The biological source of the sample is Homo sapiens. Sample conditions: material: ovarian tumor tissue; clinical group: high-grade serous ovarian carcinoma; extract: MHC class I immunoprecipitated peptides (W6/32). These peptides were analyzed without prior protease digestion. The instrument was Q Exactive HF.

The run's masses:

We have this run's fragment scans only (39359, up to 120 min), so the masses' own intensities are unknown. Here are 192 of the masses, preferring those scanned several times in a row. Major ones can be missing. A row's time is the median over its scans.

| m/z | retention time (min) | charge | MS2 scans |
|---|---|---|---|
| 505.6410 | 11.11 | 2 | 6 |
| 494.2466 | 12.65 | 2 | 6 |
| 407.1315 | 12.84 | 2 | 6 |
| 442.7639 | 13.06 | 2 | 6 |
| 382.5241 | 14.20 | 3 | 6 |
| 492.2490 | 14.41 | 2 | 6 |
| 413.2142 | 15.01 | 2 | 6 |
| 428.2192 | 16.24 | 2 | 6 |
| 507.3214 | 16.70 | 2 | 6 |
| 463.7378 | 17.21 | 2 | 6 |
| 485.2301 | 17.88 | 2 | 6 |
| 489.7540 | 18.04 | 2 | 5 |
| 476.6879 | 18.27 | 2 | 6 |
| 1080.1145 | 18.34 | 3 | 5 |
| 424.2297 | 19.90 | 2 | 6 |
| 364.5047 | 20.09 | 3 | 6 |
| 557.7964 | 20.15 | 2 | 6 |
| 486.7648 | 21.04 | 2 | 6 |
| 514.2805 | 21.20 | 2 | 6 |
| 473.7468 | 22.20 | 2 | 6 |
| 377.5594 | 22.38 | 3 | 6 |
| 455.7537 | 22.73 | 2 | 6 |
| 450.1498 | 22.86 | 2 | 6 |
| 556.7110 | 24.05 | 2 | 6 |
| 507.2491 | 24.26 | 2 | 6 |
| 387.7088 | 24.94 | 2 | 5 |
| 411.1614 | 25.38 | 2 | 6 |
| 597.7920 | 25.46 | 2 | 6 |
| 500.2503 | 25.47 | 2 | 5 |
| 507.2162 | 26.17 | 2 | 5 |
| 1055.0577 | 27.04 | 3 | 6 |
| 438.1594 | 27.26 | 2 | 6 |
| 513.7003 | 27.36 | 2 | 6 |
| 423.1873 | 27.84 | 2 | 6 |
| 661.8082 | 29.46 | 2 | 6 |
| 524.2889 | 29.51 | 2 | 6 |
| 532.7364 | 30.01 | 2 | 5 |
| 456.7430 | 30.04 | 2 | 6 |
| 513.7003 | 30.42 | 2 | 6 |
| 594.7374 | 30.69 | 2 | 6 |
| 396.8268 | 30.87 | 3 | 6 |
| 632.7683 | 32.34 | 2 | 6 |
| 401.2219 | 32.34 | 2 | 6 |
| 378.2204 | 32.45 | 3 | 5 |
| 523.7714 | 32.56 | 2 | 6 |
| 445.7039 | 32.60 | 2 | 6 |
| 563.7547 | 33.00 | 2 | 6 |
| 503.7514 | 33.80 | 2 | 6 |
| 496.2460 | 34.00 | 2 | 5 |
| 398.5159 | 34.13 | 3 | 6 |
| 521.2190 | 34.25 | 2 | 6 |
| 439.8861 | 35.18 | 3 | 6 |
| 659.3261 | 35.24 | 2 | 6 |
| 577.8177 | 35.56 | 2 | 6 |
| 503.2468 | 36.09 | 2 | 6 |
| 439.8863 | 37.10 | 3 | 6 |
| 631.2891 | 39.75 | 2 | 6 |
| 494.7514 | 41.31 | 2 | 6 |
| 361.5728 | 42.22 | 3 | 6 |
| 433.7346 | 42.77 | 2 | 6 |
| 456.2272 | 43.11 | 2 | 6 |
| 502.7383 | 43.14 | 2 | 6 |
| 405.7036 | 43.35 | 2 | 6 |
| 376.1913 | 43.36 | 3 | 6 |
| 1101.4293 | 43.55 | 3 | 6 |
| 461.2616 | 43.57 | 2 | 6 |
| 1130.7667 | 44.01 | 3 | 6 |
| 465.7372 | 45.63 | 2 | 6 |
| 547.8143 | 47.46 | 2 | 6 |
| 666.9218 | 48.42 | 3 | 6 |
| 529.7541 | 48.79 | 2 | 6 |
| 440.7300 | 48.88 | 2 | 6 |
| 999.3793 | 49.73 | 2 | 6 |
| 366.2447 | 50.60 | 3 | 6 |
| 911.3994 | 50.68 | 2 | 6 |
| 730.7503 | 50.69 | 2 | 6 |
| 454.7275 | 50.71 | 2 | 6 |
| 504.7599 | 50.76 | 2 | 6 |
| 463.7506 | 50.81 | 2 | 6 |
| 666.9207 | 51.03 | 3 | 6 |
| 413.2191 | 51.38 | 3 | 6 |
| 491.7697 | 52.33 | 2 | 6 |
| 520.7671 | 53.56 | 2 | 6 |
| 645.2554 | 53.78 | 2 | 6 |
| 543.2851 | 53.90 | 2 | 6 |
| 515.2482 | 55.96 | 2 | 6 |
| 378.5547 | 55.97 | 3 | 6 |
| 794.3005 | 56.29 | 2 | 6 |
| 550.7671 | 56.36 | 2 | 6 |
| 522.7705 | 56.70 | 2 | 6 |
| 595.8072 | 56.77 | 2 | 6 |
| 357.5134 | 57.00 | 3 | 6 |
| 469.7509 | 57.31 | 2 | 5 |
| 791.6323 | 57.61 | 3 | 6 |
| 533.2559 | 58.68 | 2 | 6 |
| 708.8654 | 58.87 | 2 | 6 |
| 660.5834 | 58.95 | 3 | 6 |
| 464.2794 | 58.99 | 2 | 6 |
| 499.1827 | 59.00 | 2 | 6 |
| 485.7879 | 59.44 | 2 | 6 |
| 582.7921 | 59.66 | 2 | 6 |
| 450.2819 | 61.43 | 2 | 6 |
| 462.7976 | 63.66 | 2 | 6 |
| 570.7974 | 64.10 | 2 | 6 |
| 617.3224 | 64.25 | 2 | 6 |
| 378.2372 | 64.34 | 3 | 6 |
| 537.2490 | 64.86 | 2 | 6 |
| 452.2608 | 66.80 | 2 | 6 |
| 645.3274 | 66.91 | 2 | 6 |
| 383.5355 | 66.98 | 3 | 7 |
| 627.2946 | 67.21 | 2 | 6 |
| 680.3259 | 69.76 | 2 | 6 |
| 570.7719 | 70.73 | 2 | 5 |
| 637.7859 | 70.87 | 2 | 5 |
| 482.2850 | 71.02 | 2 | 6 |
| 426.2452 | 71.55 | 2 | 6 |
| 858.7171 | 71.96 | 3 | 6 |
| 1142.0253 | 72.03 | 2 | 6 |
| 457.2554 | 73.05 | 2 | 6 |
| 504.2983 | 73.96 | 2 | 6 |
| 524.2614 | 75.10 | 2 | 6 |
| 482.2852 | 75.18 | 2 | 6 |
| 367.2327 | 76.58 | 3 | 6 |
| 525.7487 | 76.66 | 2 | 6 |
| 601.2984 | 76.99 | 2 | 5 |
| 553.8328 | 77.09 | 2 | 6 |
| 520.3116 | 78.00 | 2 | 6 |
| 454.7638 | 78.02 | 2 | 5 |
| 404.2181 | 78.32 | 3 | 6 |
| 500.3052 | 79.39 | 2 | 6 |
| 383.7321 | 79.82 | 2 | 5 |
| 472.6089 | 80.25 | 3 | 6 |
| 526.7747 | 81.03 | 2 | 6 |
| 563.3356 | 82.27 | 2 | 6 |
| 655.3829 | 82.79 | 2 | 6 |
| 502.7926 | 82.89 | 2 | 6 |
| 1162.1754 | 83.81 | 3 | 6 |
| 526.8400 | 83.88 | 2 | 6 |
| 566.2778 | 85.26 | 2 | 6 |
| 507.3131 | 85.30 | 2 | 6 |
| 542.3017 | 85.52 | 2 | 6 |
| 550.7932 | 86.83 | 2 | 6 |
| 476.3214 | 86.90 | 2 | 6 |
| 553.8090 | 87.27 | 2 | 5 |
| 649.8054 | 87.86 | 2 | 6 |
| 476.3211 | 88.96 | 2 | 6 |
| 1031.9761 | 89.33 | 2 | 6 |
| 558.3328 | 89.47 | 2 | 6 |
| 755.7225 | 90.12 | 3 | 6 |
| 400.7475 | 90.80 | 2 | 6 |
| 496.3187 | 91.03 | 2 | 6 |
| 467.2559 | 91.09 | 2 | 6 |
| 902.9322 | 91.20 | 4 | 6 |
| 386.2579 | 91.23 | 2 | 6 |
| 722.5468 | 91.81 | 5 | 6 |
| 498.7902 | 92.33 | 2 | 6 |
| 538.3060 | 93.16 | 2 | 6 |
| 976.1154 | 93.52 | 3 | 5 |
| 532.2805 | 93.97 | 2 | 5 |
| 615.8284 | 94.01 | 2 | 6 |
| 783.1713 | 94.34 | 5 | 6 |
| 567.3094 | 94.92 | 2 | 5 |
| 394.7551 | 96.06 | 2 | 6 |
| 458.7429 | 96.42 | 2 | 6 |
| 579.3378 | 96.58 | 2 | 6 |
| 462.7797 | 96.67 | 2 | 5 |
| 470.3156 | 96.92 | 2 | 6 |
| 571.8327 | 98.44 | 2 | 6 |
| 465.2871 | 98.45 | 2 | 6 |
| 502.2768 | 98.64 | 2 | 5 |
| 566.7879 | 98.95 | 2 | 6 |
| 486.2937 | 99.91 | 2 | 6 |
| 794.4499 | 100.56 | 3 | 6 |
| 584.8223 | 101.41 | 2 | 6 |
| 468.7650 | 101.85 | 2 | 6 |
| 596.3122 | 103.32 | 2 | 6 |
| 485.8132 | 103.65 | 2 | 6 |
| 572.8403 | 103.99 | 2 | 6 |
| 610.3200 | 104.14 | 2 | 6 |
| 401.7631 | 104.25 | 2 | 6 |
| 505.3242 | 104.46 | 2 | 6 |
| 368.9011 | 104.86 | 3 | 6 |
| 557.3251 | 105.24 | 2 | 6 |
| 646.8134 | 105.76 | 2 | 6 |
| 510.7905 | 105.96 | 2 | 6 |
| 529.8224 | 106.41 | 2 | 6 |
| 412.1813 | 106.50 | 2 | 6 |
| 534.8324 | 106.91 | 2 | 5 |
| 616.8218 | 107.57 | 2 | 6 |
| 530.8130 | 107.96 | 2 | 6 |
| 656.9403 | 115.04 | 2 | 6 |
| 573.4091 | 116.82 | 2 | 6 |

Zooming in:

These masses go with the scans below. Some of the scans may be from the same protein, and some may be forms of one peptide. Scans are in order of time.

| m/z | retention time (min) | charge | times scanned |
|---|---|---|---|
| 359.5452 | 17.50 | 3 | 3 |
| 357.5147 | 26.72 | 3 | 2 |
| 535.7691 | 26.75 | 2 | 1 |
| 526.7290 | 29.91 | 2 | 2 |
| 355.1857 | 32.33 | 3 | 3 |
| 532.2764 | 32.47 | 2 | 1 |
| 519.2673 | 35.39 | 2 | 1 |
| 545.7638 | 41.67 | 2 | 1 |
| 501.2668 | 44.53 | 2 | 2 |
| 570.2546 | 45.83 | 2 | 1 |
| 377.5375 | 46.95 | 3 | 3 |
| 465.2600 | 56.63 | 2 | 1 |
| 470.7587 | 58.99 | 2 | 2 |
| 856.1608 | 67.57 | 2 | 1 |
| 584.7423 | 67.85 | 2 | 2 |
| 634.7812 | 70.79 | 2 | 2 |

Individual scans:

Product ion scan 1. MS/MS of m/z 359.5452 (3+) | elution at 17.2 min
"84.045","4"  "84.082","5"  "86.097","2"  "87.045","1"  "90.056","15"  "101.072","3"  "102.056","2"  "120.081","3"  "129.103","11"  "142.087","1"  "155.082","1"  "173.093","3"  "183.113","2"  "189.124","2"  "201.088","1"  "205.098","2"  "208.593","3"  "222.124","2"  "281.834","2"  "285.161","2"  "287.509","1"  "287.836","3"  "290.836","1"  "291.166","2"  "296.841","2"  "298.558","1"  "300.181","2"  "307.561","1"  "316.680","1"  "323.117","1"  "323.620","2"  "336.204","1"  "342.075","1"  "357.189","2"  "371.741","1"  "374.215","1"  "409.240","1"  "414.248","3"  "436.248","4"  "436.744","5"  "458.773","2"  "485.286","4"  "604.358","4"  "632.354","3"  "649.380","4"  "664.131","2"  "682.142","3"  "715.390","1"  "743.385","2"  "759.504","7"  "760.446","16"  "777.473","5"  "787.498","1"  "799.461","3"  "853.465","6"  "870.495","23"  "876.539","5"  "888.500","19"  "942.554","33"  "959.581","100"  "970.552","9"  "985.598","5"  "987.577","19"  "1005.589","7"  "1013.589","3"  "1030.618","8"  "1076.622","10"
Matched peaks:
84.045	imm E-H2O
84.082	imm K-NH3
90.056	y1
101.072	imm Q
102.056	imm E
120.081	imm F
173.093	a2
189.124	y2
201.088	b2
316.680	b5++
357.189	b3
414.248	int. ERK
436.248	b7-NH3++
485.286	b4
604.358	a5
632.354	b5
760.446	b6
870.495	b7-H2O
876.539	y7
888.500	b7
959.581	a8
970.552	b8-NH3
987.577	b8
1005.589	y8
1076.622	p
Assignment: AERKFKQVA
Confidence in the match: high
Runners-up: none in contention

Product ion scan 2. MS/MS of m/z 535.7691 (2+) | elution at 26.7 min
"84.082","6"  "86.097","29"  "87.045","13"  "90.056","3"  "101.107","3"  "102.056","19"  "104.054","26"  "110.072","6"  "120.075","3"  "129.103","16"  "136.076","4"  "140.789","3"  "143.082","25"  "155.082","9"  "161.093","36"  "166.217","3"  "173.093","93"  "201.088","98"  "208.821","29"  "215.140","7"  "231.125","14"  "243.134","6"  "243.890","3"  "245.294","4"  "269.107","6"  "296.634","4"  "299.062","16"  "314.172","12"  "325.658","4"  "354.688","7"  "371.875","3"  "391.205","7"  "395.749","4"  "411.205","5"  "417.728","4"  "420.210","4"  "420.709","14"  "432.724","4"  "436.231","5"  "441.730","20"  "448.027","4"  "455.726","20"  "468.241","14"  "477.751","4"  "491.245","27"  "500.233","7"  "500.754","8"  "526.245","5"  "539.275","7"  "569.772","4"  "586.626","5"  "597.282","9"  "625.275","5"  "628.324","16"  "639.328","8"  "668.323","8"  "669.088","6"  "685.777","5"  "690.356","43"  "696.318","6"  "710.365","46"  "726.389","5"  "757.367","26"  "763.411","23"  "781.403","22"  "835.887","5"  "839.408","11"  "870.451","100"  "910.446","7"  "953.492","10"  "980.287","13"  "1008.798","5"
Matched peaks:
84.082	imm K-NH3
86.097	imm L/I
90.056	y1
101.107	imm K
102.056	imm E
104.054	imm M
110.072	imm H
143.082	y2-H2O
161.093	y2
173.093	a2
201.088	b2
215.140	int. EL-CO
243.134	int. EL
269.107	int. HM
314.172	b3
354.688	b6++
411.205	b7-H2O++
420.210	b7++
455.726	b8++
468.241	int. KHMA
491.245	b9++
500.233	y5
526.245	int. EKHM
628.324	y6
690.356	b6-H2O
757.367	y7
839.408	b7
870.451	y8
910.446	b8
Assignment: AELEKHMAAA
Confidence in the match: high
Runners-up: none in contention

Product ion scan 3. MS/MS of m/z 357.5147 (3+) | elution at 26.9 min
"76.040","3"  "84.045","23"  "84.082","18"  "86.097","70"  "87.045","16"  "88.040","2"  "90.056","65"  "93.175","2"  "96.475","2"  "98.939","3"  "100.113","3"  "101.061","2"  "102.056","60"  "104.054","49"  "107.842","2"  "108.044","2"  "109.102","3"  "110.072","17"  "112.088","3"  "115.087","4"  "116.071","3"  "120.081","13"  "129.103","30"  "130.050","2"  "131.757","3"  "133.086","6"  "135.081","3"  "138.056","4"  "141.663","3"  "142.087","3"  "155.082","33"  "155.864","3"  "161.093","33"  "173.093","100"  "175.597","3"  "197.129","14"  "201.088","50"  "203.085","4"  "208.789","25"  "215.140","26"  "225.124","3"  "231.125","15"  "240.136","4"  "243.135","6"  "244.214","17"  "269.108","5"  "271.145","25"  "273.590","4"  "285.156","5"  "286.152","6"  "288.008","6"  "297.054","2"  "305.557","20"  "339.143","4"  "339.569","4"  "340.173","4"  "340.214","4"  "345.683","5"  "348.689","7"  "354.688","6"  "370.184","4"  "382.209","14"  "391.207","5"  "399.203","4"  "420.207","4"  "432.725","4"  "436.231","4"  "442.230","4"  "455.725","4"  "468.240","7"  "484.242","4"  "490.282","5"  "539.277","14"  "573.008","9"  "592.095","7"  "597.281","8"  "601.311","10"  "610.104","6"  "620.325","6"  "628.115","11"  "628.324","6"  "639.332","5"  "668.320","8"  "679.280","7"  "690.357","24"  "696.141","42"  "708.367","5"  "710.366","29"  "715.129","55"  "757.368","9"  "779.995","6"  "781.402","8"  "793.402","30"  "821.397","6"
Same neutral mass as scan 2, in a different charge state and at about the same time. Recurring here: that scan's b2, b6++, b7++, b8++, y1, y2, y6 and y7.
Matched peaks:
84.045	imm E-H2O
84.082	imm K-NH3
86.097	imm L/I
90.056	y1
102.056	imm E
104.054	imm M
110.072	imm H
161.093	y2
173.093	a2
201.088	b2
345.683	b6-H2O++
354.688	b6++
370.184	y7-H2O++
420.207	b7++
455.725	b8++
468.240	int. KHMA
628.324	y6
690.357	b6-H2O
708.367	b6
757.368	y7
821.397	b7-H2O
Assignment: AELEKHMAAA
Confidence in the match: high
Runners-up: none in contention

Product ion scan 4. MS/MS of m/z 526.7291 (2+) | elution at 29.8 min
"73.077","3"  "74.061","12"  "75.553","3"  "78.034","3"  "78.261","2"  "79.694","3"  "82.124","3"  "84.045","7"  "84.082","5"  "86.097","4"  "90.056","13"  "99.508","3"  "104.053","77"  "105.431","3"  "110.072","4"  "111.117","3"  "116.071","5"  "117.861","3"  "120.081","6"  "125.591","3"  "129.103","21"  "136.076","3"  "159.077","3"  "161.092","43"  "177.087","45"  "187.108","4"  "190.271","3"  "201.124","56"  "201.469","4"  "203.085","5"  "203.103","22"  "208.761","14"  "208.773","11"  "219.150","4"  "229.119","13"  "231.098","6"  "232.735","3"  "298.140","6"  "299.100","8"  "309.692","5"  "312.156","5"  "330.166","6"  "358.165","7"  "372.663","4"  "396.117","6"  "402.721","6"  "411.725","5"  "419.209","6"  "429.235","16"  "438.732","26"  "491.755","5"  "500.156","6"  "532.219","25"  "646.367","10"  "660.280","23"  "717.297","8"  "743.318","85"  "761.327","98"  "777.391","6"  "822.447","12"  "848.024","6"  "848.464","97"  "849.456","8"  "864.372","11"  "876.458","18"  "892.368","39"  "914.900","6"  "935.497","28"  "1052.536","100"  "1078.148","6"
Matched peaks:
74.061	imm T
84.045	imm E-H2O
90.056	y1
104.053	imm M
161.092	y2
532.219	b4
660.280	b5
743.318	b6-H2O
761.327	b6
864.372	a7
892.368	b7
Assignment: REMDQTMAA
Confidence in the match: high
Runners-up: none in contention

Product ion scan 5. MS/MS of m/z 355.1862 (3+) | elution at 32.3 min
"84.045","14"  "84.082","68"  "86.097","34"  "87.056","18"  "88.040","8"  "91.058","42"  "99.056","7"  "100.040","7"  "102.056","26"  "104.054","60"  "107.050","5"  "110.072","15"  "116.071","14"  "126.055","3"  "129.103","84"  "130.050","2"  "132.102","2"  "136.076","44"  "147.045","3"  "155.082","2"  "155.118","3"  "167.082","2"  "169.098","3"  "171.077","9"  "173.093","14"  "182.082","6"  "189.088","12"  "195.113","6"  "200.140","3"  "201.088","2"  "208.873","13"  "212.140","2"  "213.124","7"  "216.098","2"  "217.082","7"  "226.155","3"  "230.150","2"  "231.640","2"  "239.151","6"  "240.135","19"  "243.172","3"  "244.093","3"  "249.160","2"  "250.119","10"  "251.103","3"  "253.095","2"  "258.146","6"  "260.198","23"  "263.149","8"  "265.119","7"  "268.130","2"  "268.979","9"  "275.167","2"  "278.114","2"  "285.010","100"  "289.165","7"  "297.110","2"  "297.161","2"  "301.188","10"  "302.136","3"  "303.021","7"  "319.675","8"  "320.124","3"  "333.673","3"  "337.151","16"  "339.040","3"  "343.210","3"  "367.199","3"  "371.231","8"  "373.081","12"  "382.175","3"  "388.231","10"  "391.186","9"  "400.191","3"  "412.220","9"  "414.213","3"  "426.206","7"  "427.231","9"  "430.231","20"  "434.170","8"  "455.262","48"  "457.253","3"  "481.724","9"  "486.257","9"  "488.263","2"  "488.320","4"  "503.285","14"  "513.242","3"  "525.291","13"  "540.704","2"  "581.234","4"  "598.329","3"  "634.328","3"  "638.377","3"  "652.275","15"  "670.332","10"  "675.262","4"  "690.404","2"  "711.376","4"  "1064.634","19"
Matched peaks:
84.045	imm E-H2O
84.082	imm K-NH3
86.097	imm L/I
87.056	imm N
102.056	imm E
104.054	imm M
132.102	y1
212.140	b2-H2O
213.124	b2-NH3
230.150	b2
243.172	y2-NH3
260.198	y2
301.188	b3
371.231	y3-H2O
412.220	b4-H2O
430.231	b4
486.257	y4-NH3
503.285	y4
634.328	y5
Assignment: KTAEMNEKL
Confidence in the match: high
Runners-up: none in contention

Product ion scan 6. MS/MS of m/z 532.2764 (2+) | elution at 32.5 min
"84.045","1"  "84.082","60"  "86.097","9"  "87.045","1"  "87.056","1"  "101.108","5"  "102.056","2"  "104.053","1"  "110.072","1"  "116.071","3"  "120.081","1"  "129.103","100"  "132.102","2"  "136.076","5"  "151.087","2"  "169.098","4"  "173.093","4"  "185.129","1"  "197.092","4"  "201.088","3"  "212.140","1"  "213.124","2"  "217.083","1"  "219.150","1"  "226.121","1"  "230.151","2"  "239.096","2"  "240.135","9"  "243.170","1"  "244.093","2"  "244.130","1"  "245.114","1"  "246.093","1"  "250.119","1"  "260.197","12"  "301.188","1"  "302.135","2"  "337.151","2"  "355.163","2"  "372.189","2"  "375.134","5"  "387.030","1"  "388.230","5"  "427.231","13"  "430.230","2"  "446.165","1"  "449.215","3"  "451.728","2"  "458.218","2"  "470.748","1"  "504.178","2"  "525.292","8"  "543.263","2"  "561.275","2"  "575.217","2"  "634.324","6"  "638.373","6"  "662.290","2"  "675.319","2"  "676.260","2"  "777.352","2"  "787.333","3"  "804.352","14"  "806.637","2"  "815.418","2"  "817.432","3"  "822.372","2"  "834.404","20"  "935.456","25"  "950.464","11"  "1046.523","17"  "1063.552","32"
The same neutral mass as scan 5, at another charge and at about the same time. The peaks in common include that scan's b2, b3, b4, y1, y2 and y5.
Matched peaks:
84.045	imm E-H2O
84.082	imm K-NH3
86.097	imm L/I
87.056	imm N
101.108	a1
102.056	imm E
104.053	imm M
132.102	y1
212.140	b2-H2O
213.124	b2-NH3
230.151	b2
243.170	y2-NH3
260.197	y2
301.188	b3
302.135	int. TAE
372.189	int. NEK
375.134	int. EMN
430.230	b4
458.218	b8-NH3++
504.178	int. EMNE
543.263	b5-H2O
561.275	b5
634.324	y5
675.319	b6
787.333	b7-NH3
804.352	b7
834.404	y7
935.456	y8
1063.552	p
Assignment: KTAEMNEKL
Confidence in the match: high
Runners-up: none in contention

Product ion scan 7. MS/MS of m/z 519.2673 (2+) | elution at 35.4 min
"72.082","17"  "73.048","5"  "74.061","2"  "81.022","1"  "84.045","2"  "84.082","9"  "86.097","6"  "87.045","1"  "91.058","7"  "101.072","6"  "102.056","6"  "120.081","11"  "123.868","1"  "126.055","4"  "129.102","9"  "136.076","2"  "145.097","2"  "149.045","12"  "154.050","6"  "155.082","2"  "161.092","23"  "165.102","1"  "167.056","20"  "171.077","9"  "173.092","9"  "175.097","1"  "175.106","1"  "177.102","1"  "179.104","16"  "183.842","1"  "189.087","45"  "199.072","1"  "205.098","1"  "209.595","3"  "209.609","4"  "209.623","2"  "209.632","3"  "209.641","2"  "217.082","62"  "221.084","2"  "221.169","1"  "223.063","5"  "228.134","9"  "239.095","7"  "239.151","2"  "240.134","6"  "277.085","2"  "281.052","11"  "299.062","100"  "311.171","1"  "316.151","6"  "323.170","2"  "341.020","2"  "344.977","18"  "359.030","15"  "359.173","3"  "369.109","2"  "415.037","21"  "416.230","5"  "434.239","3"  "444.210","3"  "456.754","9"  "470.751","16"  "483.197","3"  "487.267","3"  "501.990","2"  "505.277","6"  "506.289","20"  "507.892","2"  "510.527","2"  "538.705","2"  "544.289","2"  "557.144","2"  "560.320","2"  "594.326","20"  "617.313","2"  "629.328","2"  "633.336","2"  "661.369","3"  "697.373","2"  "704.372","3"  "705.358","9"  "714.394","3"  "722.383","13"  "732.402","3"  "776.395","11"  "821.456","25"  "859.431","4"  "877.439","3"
Matched peaks:
72.082	imm V
74.061	imm T
84.045	imm E-H2O
84.082	imm K-NH3
101.072	imm Q
102.056	imm E
120.081	imm F
161.092	y2
189.087	a2
199.072	b2-H2O
217.082	b2
316.151	b3
434.239	int. KGFT
444.210	b4
594.326	y6
629.328	b6
704.372	y7-H2O
705.358	y7-NH3
722.383	y7
776.395	b7
821.456	y8
859.431	b8-H2O
877.439	b8
Assignment: SEVQKGFTAA
Confidence in the match: high
Runners-up: none in contention

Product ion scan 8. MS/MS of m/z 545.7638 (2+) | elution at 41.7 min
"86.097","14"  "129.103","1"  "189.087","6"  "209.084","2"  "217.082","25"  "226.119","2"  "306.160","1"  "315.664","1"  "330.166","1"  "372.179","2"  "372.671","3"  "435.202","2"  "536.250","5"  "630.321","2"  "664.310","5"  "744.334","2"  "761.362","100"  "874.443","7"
Matched peaks:
86.097	imm L/I
189.087	a2
217.082	b2
226.119	int. PQ
306.160	y2
330.166	b3
372.179	y6-H2O++
372.671	y6-NH3++
435.202	y3
536.250	y4
664.310	y5
744.334	y6-NH3
761.362	y6
874.443	y7
Assignment: SEIPQTERM
Confidence in the match: high
Runners-up: none in contention

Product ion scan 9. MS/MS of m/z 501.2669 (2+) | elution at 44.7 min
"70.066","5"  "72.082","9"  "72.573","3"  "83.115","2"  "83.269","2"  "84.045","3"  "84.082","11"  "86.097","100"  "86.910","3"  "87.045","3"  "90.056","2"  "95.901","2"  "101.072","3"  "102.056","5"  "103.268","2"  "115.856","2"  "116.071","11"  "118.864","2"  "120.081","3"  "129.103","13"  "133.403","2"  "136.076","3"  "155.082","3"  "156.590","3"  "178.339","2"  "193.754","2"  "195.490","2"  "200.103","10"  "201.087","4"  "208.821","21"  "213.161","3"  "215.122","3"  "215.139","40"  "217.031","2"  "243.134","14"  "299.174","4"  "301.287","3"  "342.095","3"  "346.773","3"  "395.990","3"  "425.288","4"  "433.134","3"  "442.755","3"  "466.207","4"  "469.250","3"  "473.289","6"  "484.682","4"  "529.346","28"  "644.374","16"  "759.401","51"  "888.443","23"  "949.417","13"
Matched peaks:
72.082	imm V
84.045	imm E-H2O
86.097	imm L/I
90.056	y1
102.056	imm E
213.161	int. VI
215.139	a2
243.134	b2
529.346	y5
644.374	y6
759.401	y7
888.443	y8
Assignment: LEDDARVIA
Confidence in the match: high
Runners-up: none in contention

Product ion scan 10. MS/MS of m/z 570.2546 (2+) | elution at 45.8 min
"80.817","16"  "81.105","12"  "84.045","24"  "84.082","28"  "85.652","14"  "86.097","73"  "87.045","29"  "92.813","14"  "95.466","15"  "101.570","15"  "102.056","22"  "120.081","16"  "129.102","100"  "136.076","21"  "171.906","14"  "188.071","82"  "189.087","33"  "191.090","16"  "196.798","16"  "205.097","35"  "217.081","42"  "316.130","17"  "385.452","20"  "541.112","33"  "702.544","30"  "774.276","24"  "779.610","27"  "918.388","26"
Matched peaks: no ion series assigned
Assignment: none found

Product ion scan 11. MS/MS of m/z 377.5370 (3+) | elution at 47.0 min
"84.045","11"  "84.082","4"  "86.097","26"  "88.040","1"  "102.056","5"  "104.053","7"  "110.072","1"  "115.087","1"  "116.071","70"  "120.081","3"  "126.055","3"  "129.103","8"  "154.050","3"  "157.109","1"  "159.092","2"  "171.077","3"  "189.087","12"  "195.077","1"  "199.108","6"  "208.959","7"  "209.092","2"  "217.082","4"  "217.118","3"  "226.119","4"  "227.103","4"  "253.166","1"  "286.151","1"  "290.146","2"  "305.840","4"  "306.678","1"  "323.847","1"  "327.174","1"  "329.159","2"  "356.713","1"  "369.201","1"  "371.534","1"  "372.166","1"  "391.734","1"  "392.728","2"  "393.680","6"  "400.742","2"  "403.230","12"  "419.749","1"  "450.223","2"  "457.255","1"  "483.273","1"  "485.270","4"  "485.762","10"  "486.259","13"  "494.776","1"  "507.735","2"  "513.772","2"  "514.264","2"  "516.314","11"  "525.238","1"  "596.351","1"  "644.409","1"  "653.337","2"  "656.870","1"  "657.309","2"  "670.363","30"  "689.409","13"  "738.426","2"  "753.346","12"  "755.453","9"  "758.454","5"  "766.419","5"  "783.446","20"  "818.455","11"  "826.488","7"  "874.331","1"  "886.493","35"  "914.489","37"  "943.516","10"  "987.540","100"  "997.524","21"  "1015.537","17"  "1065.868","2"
Matched peaks:
84.045	imm E-H2O
86.097	imm L/I
102.056	imm E
104.053	imm M
116.071	y1
199.108	y2-H2O
217.118	y2
286.151	b2
327.174	b5-NH3++
371.534	p-H2O+++
514.264	b4
653.337	b5-NH3
670.363	b5
755.453	a6
766.419	b6-NH3
783.446	b6
886.493	a7
914.489	b7
987.540	a8
997.524	b8-H2O
1015.537	b8
Assignment: REVERLMTP
Confidence in the match: high
Runners-up: none in contention

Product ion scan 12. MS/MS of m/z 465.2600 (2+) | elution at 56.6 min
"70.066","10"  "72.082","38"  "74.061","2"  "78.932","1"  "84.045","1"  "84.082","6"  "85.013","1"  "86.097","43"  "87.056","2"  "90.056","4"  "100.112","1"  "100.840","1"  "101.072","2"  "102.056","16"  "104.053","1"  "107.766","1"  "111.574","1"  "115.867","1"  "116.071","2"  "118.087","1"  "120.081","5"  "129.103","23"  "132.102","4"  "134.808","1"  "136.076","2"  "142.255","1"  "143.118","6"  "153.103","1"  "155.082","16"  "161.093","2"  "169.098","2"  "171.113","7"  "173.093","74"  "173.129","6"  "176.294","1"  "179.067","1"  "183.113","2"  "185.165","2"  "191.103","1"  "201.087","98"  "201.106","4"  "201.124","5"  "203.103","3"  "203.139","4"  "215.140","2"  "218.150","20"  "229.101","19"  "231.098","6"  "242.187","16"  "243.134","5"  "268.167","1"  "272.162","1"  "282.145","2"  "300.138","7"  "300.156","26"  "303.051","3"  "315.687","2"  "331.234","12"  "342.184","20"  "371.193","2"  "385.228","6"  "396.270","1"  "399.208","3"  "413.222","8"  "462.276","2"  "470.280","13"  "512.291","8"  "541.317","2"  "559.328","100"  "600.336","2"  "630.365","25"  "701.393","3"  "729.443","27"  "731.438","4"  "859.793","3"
Matched peaks:
70.066	imm P
72.082	imm V
84.045	imm E-H2O
84.082	imm K-NH3
86.097	imm L/I
90.056	y1
102.056	imm E
104.053	imm M
143.118	int. VA-CO
169.098	int. AP
171.113	int. VA
173.093	a2
201.087	b2
201.106	int. PM-CO
201.124	y2-NH3
218.150	y2
229.101	int. PM
242.187	int. LK
268.167	int. VAP
272.162	a3
282.145	b3-H2O
300.138	int. APM
300.156	b3
315.687	y6++
331.234	y3
342.184	int. PML
371.193	b4
399.208	int. VAPM
413.222	int. APML
462.276	y4
470.280	int. PMLK
559.328	y5
630.365	y6
Assignment: AEVAPMLKA
Confidence in the match: high
Runners-up: none in contention

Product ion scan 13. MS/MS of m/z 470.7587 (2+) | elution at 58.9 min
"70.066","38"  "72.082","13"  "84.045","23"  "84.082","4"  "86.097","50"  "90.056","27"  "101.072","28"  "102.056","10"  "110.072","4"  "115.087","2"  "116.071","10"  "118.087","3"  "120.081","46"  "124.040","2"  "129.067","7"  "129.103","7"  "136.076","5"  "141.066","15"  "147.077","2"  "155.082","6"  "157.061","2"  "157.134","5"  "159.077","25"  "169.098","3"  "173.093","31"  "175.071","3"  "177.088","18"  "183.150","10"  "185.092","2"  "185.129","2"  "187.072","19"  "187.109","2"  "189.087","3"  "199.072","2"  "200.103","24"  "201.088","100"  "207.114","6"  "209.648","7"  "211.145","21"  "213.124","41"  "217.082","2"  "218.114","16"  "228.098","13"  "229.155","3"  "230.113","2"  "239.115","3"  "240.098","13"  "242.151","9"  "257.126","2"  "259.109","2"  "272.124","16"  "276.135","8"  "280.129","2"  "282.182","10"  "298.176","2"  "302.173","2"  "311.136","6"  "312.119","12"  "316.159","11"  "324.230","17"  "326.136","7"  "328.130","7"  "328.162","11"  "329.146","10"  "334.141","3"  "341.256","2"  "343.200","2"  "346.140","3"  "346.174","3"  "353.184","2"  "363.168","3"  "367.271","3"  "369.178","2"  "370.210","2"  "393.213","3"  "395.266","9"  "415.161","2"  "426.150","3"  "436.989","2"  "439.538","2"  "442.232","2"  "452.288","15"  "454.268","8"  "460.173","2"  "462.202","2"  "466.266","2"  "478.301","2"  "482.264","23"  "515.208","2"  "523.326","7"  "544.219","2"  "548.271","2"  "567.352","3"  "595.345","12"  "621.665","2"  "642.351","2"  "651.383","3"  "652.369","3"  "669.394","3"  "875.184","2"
Matched peaks:
70.066	imm P
84.045	imm E-H2O
86.097	imm L/I
90.056	y1
101.072	imm Q
102.056	imm E
173.093	a2
200.103	y2-H2O
201.088	b2
218.114	y2
272.124	b3
282.182	int. APL
324.230	int. PLL
328.162	y3-H2O
329.146	y3-NH3
346.174	y3
369.178	b4
370.210	int. LQQ
395.266	int. APLL
442.232	y4-NH3
452.288	int. PLLQ
454.268	a5
482.264	b5
567.352	a6
595.345	b6
652.369	y6-NH3
669.394	y6
Assignment: AEAPLLQQA
Confidence in the match: high
Runners-up: none in contention

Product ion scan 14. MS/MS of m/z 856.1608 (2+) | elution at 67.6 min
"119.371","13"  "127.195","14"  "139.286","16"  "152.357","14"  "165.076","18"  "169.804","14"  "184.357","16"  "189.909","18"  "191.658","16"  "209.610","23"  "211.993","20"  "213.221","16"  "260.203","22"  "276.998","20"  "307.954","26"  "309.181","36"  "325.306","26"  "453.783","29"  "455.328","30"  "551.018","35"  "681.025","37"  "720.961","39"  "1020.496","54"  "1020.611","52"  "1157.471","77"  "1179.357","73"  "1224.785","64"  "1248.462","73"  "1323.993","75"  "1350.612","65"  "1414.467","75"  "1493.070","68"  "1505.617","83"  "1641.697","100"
Matched peaks: no ion series assigned
Assignment: unassigned

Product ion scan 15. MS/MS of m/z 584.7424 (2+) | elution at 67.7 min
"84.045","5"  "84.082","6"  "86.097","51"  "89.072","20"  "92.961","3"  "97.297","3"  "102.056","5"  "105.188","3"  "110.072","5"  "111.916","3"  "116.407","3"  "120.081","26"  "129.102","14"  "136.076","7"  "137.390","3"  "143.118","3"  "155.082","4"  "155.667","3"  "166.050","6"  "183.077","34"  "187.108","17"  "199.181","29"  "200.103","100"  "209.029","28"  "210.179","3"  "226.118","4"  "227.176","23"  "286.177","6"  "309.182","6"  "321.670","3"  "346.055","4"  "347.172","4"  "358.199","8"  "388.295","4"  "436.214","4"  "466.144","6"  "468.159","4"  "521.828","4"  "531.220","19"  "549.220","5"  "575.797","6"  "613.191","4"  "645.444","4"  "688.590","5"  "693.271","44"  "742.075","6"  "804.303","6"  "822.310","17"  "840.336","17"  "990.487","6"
Matched peaks: no ion series assigned
Assignment: unknown

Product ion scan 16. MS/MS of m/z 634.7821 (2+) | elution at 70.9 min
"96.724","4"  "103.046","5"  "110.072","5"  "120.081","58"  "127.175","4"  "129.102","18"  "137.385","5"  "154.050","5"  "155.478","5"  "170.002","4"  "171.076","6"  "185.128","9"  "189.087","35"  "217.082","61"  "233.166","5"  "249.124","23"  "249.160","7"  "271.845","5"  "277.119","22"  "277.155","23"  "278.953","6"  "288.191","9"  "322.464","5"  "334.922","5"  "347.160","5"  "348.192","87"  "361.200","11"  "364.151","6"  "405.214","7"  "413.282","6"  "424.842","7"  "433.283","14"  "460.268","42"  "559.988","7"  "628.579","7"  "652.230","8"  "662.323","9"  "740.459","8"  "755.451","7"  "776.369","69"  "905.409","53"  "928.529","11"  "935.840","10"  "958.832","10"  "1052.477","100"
Matched peaks:
120.081	imm F
189.087	a2
217.082	b2
249.124	int. EF-CO
277.119	int. EF
361.200	y2
364.151	b3
460.268	y3
662.323	y5
776.369	y6
905.409	y7
1052.477	y8
Assignment: SEFENSDVRW
Confidence in the match: high
Runners-up: none in contention

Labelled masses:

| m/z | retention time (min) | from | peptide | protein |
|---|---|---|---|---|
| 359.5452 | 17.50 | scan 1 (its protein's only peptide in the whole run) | AERKFKQVA | DNAJB6 (rests on one peptide) |
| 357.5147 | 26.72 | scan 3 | AELEKHMAAA | RRBP1 |
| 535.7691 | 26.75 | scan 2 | AELEKHMAAA | RRBP1 |
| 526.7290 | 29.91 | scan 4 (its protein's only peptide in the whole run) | REMDQTMAA | CMPK1 (rests on one peptide) |
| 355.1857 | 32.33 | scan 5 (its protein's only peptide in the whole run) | KTAEMNEKL | SMARCA5 (rests on one peptide) |
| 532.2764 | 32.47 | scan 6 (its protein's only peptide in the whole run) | KTAEMNEKL | SMARCA5 (rests on one peptide) |
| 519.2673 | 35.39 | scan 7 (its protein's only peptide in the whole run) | SEVQKGFTAA | STPG1 (rests on one peptide) |
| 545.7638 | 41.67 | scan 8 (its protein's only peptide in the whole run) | SEIPQTERM | SARNP (rests on one peptide) |
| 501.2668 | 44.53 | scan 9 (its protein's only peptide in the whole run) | LEDDARVIA | ATPSCKMT (rests on one peptide) |
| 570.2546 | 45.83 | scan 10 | unassigned | - |
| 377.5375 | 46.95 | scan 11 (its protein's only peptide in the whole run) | REVERLMTP | FAAH (rests on one peptide) |
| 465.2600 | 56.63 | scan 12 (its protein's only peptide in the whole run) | AEVAPMLKA | KLHL21 (rests on one peptide) |
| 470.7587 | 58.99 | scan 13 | AEAPLLQQA | HSPA12A |
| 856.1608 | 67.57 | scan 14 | unassigned | - |
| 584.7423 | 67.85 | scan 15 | unassigned | - |
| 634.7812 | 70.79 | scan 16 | SEFENSDVRW | HSPA12A |

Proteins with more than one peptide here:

- Scans 13 and 16: 2 peptides of Heat shock 70 kDa protein 12A (HSPA12A, O43301). These scans cover residues 190-199 and 485-493 of its 675 residues.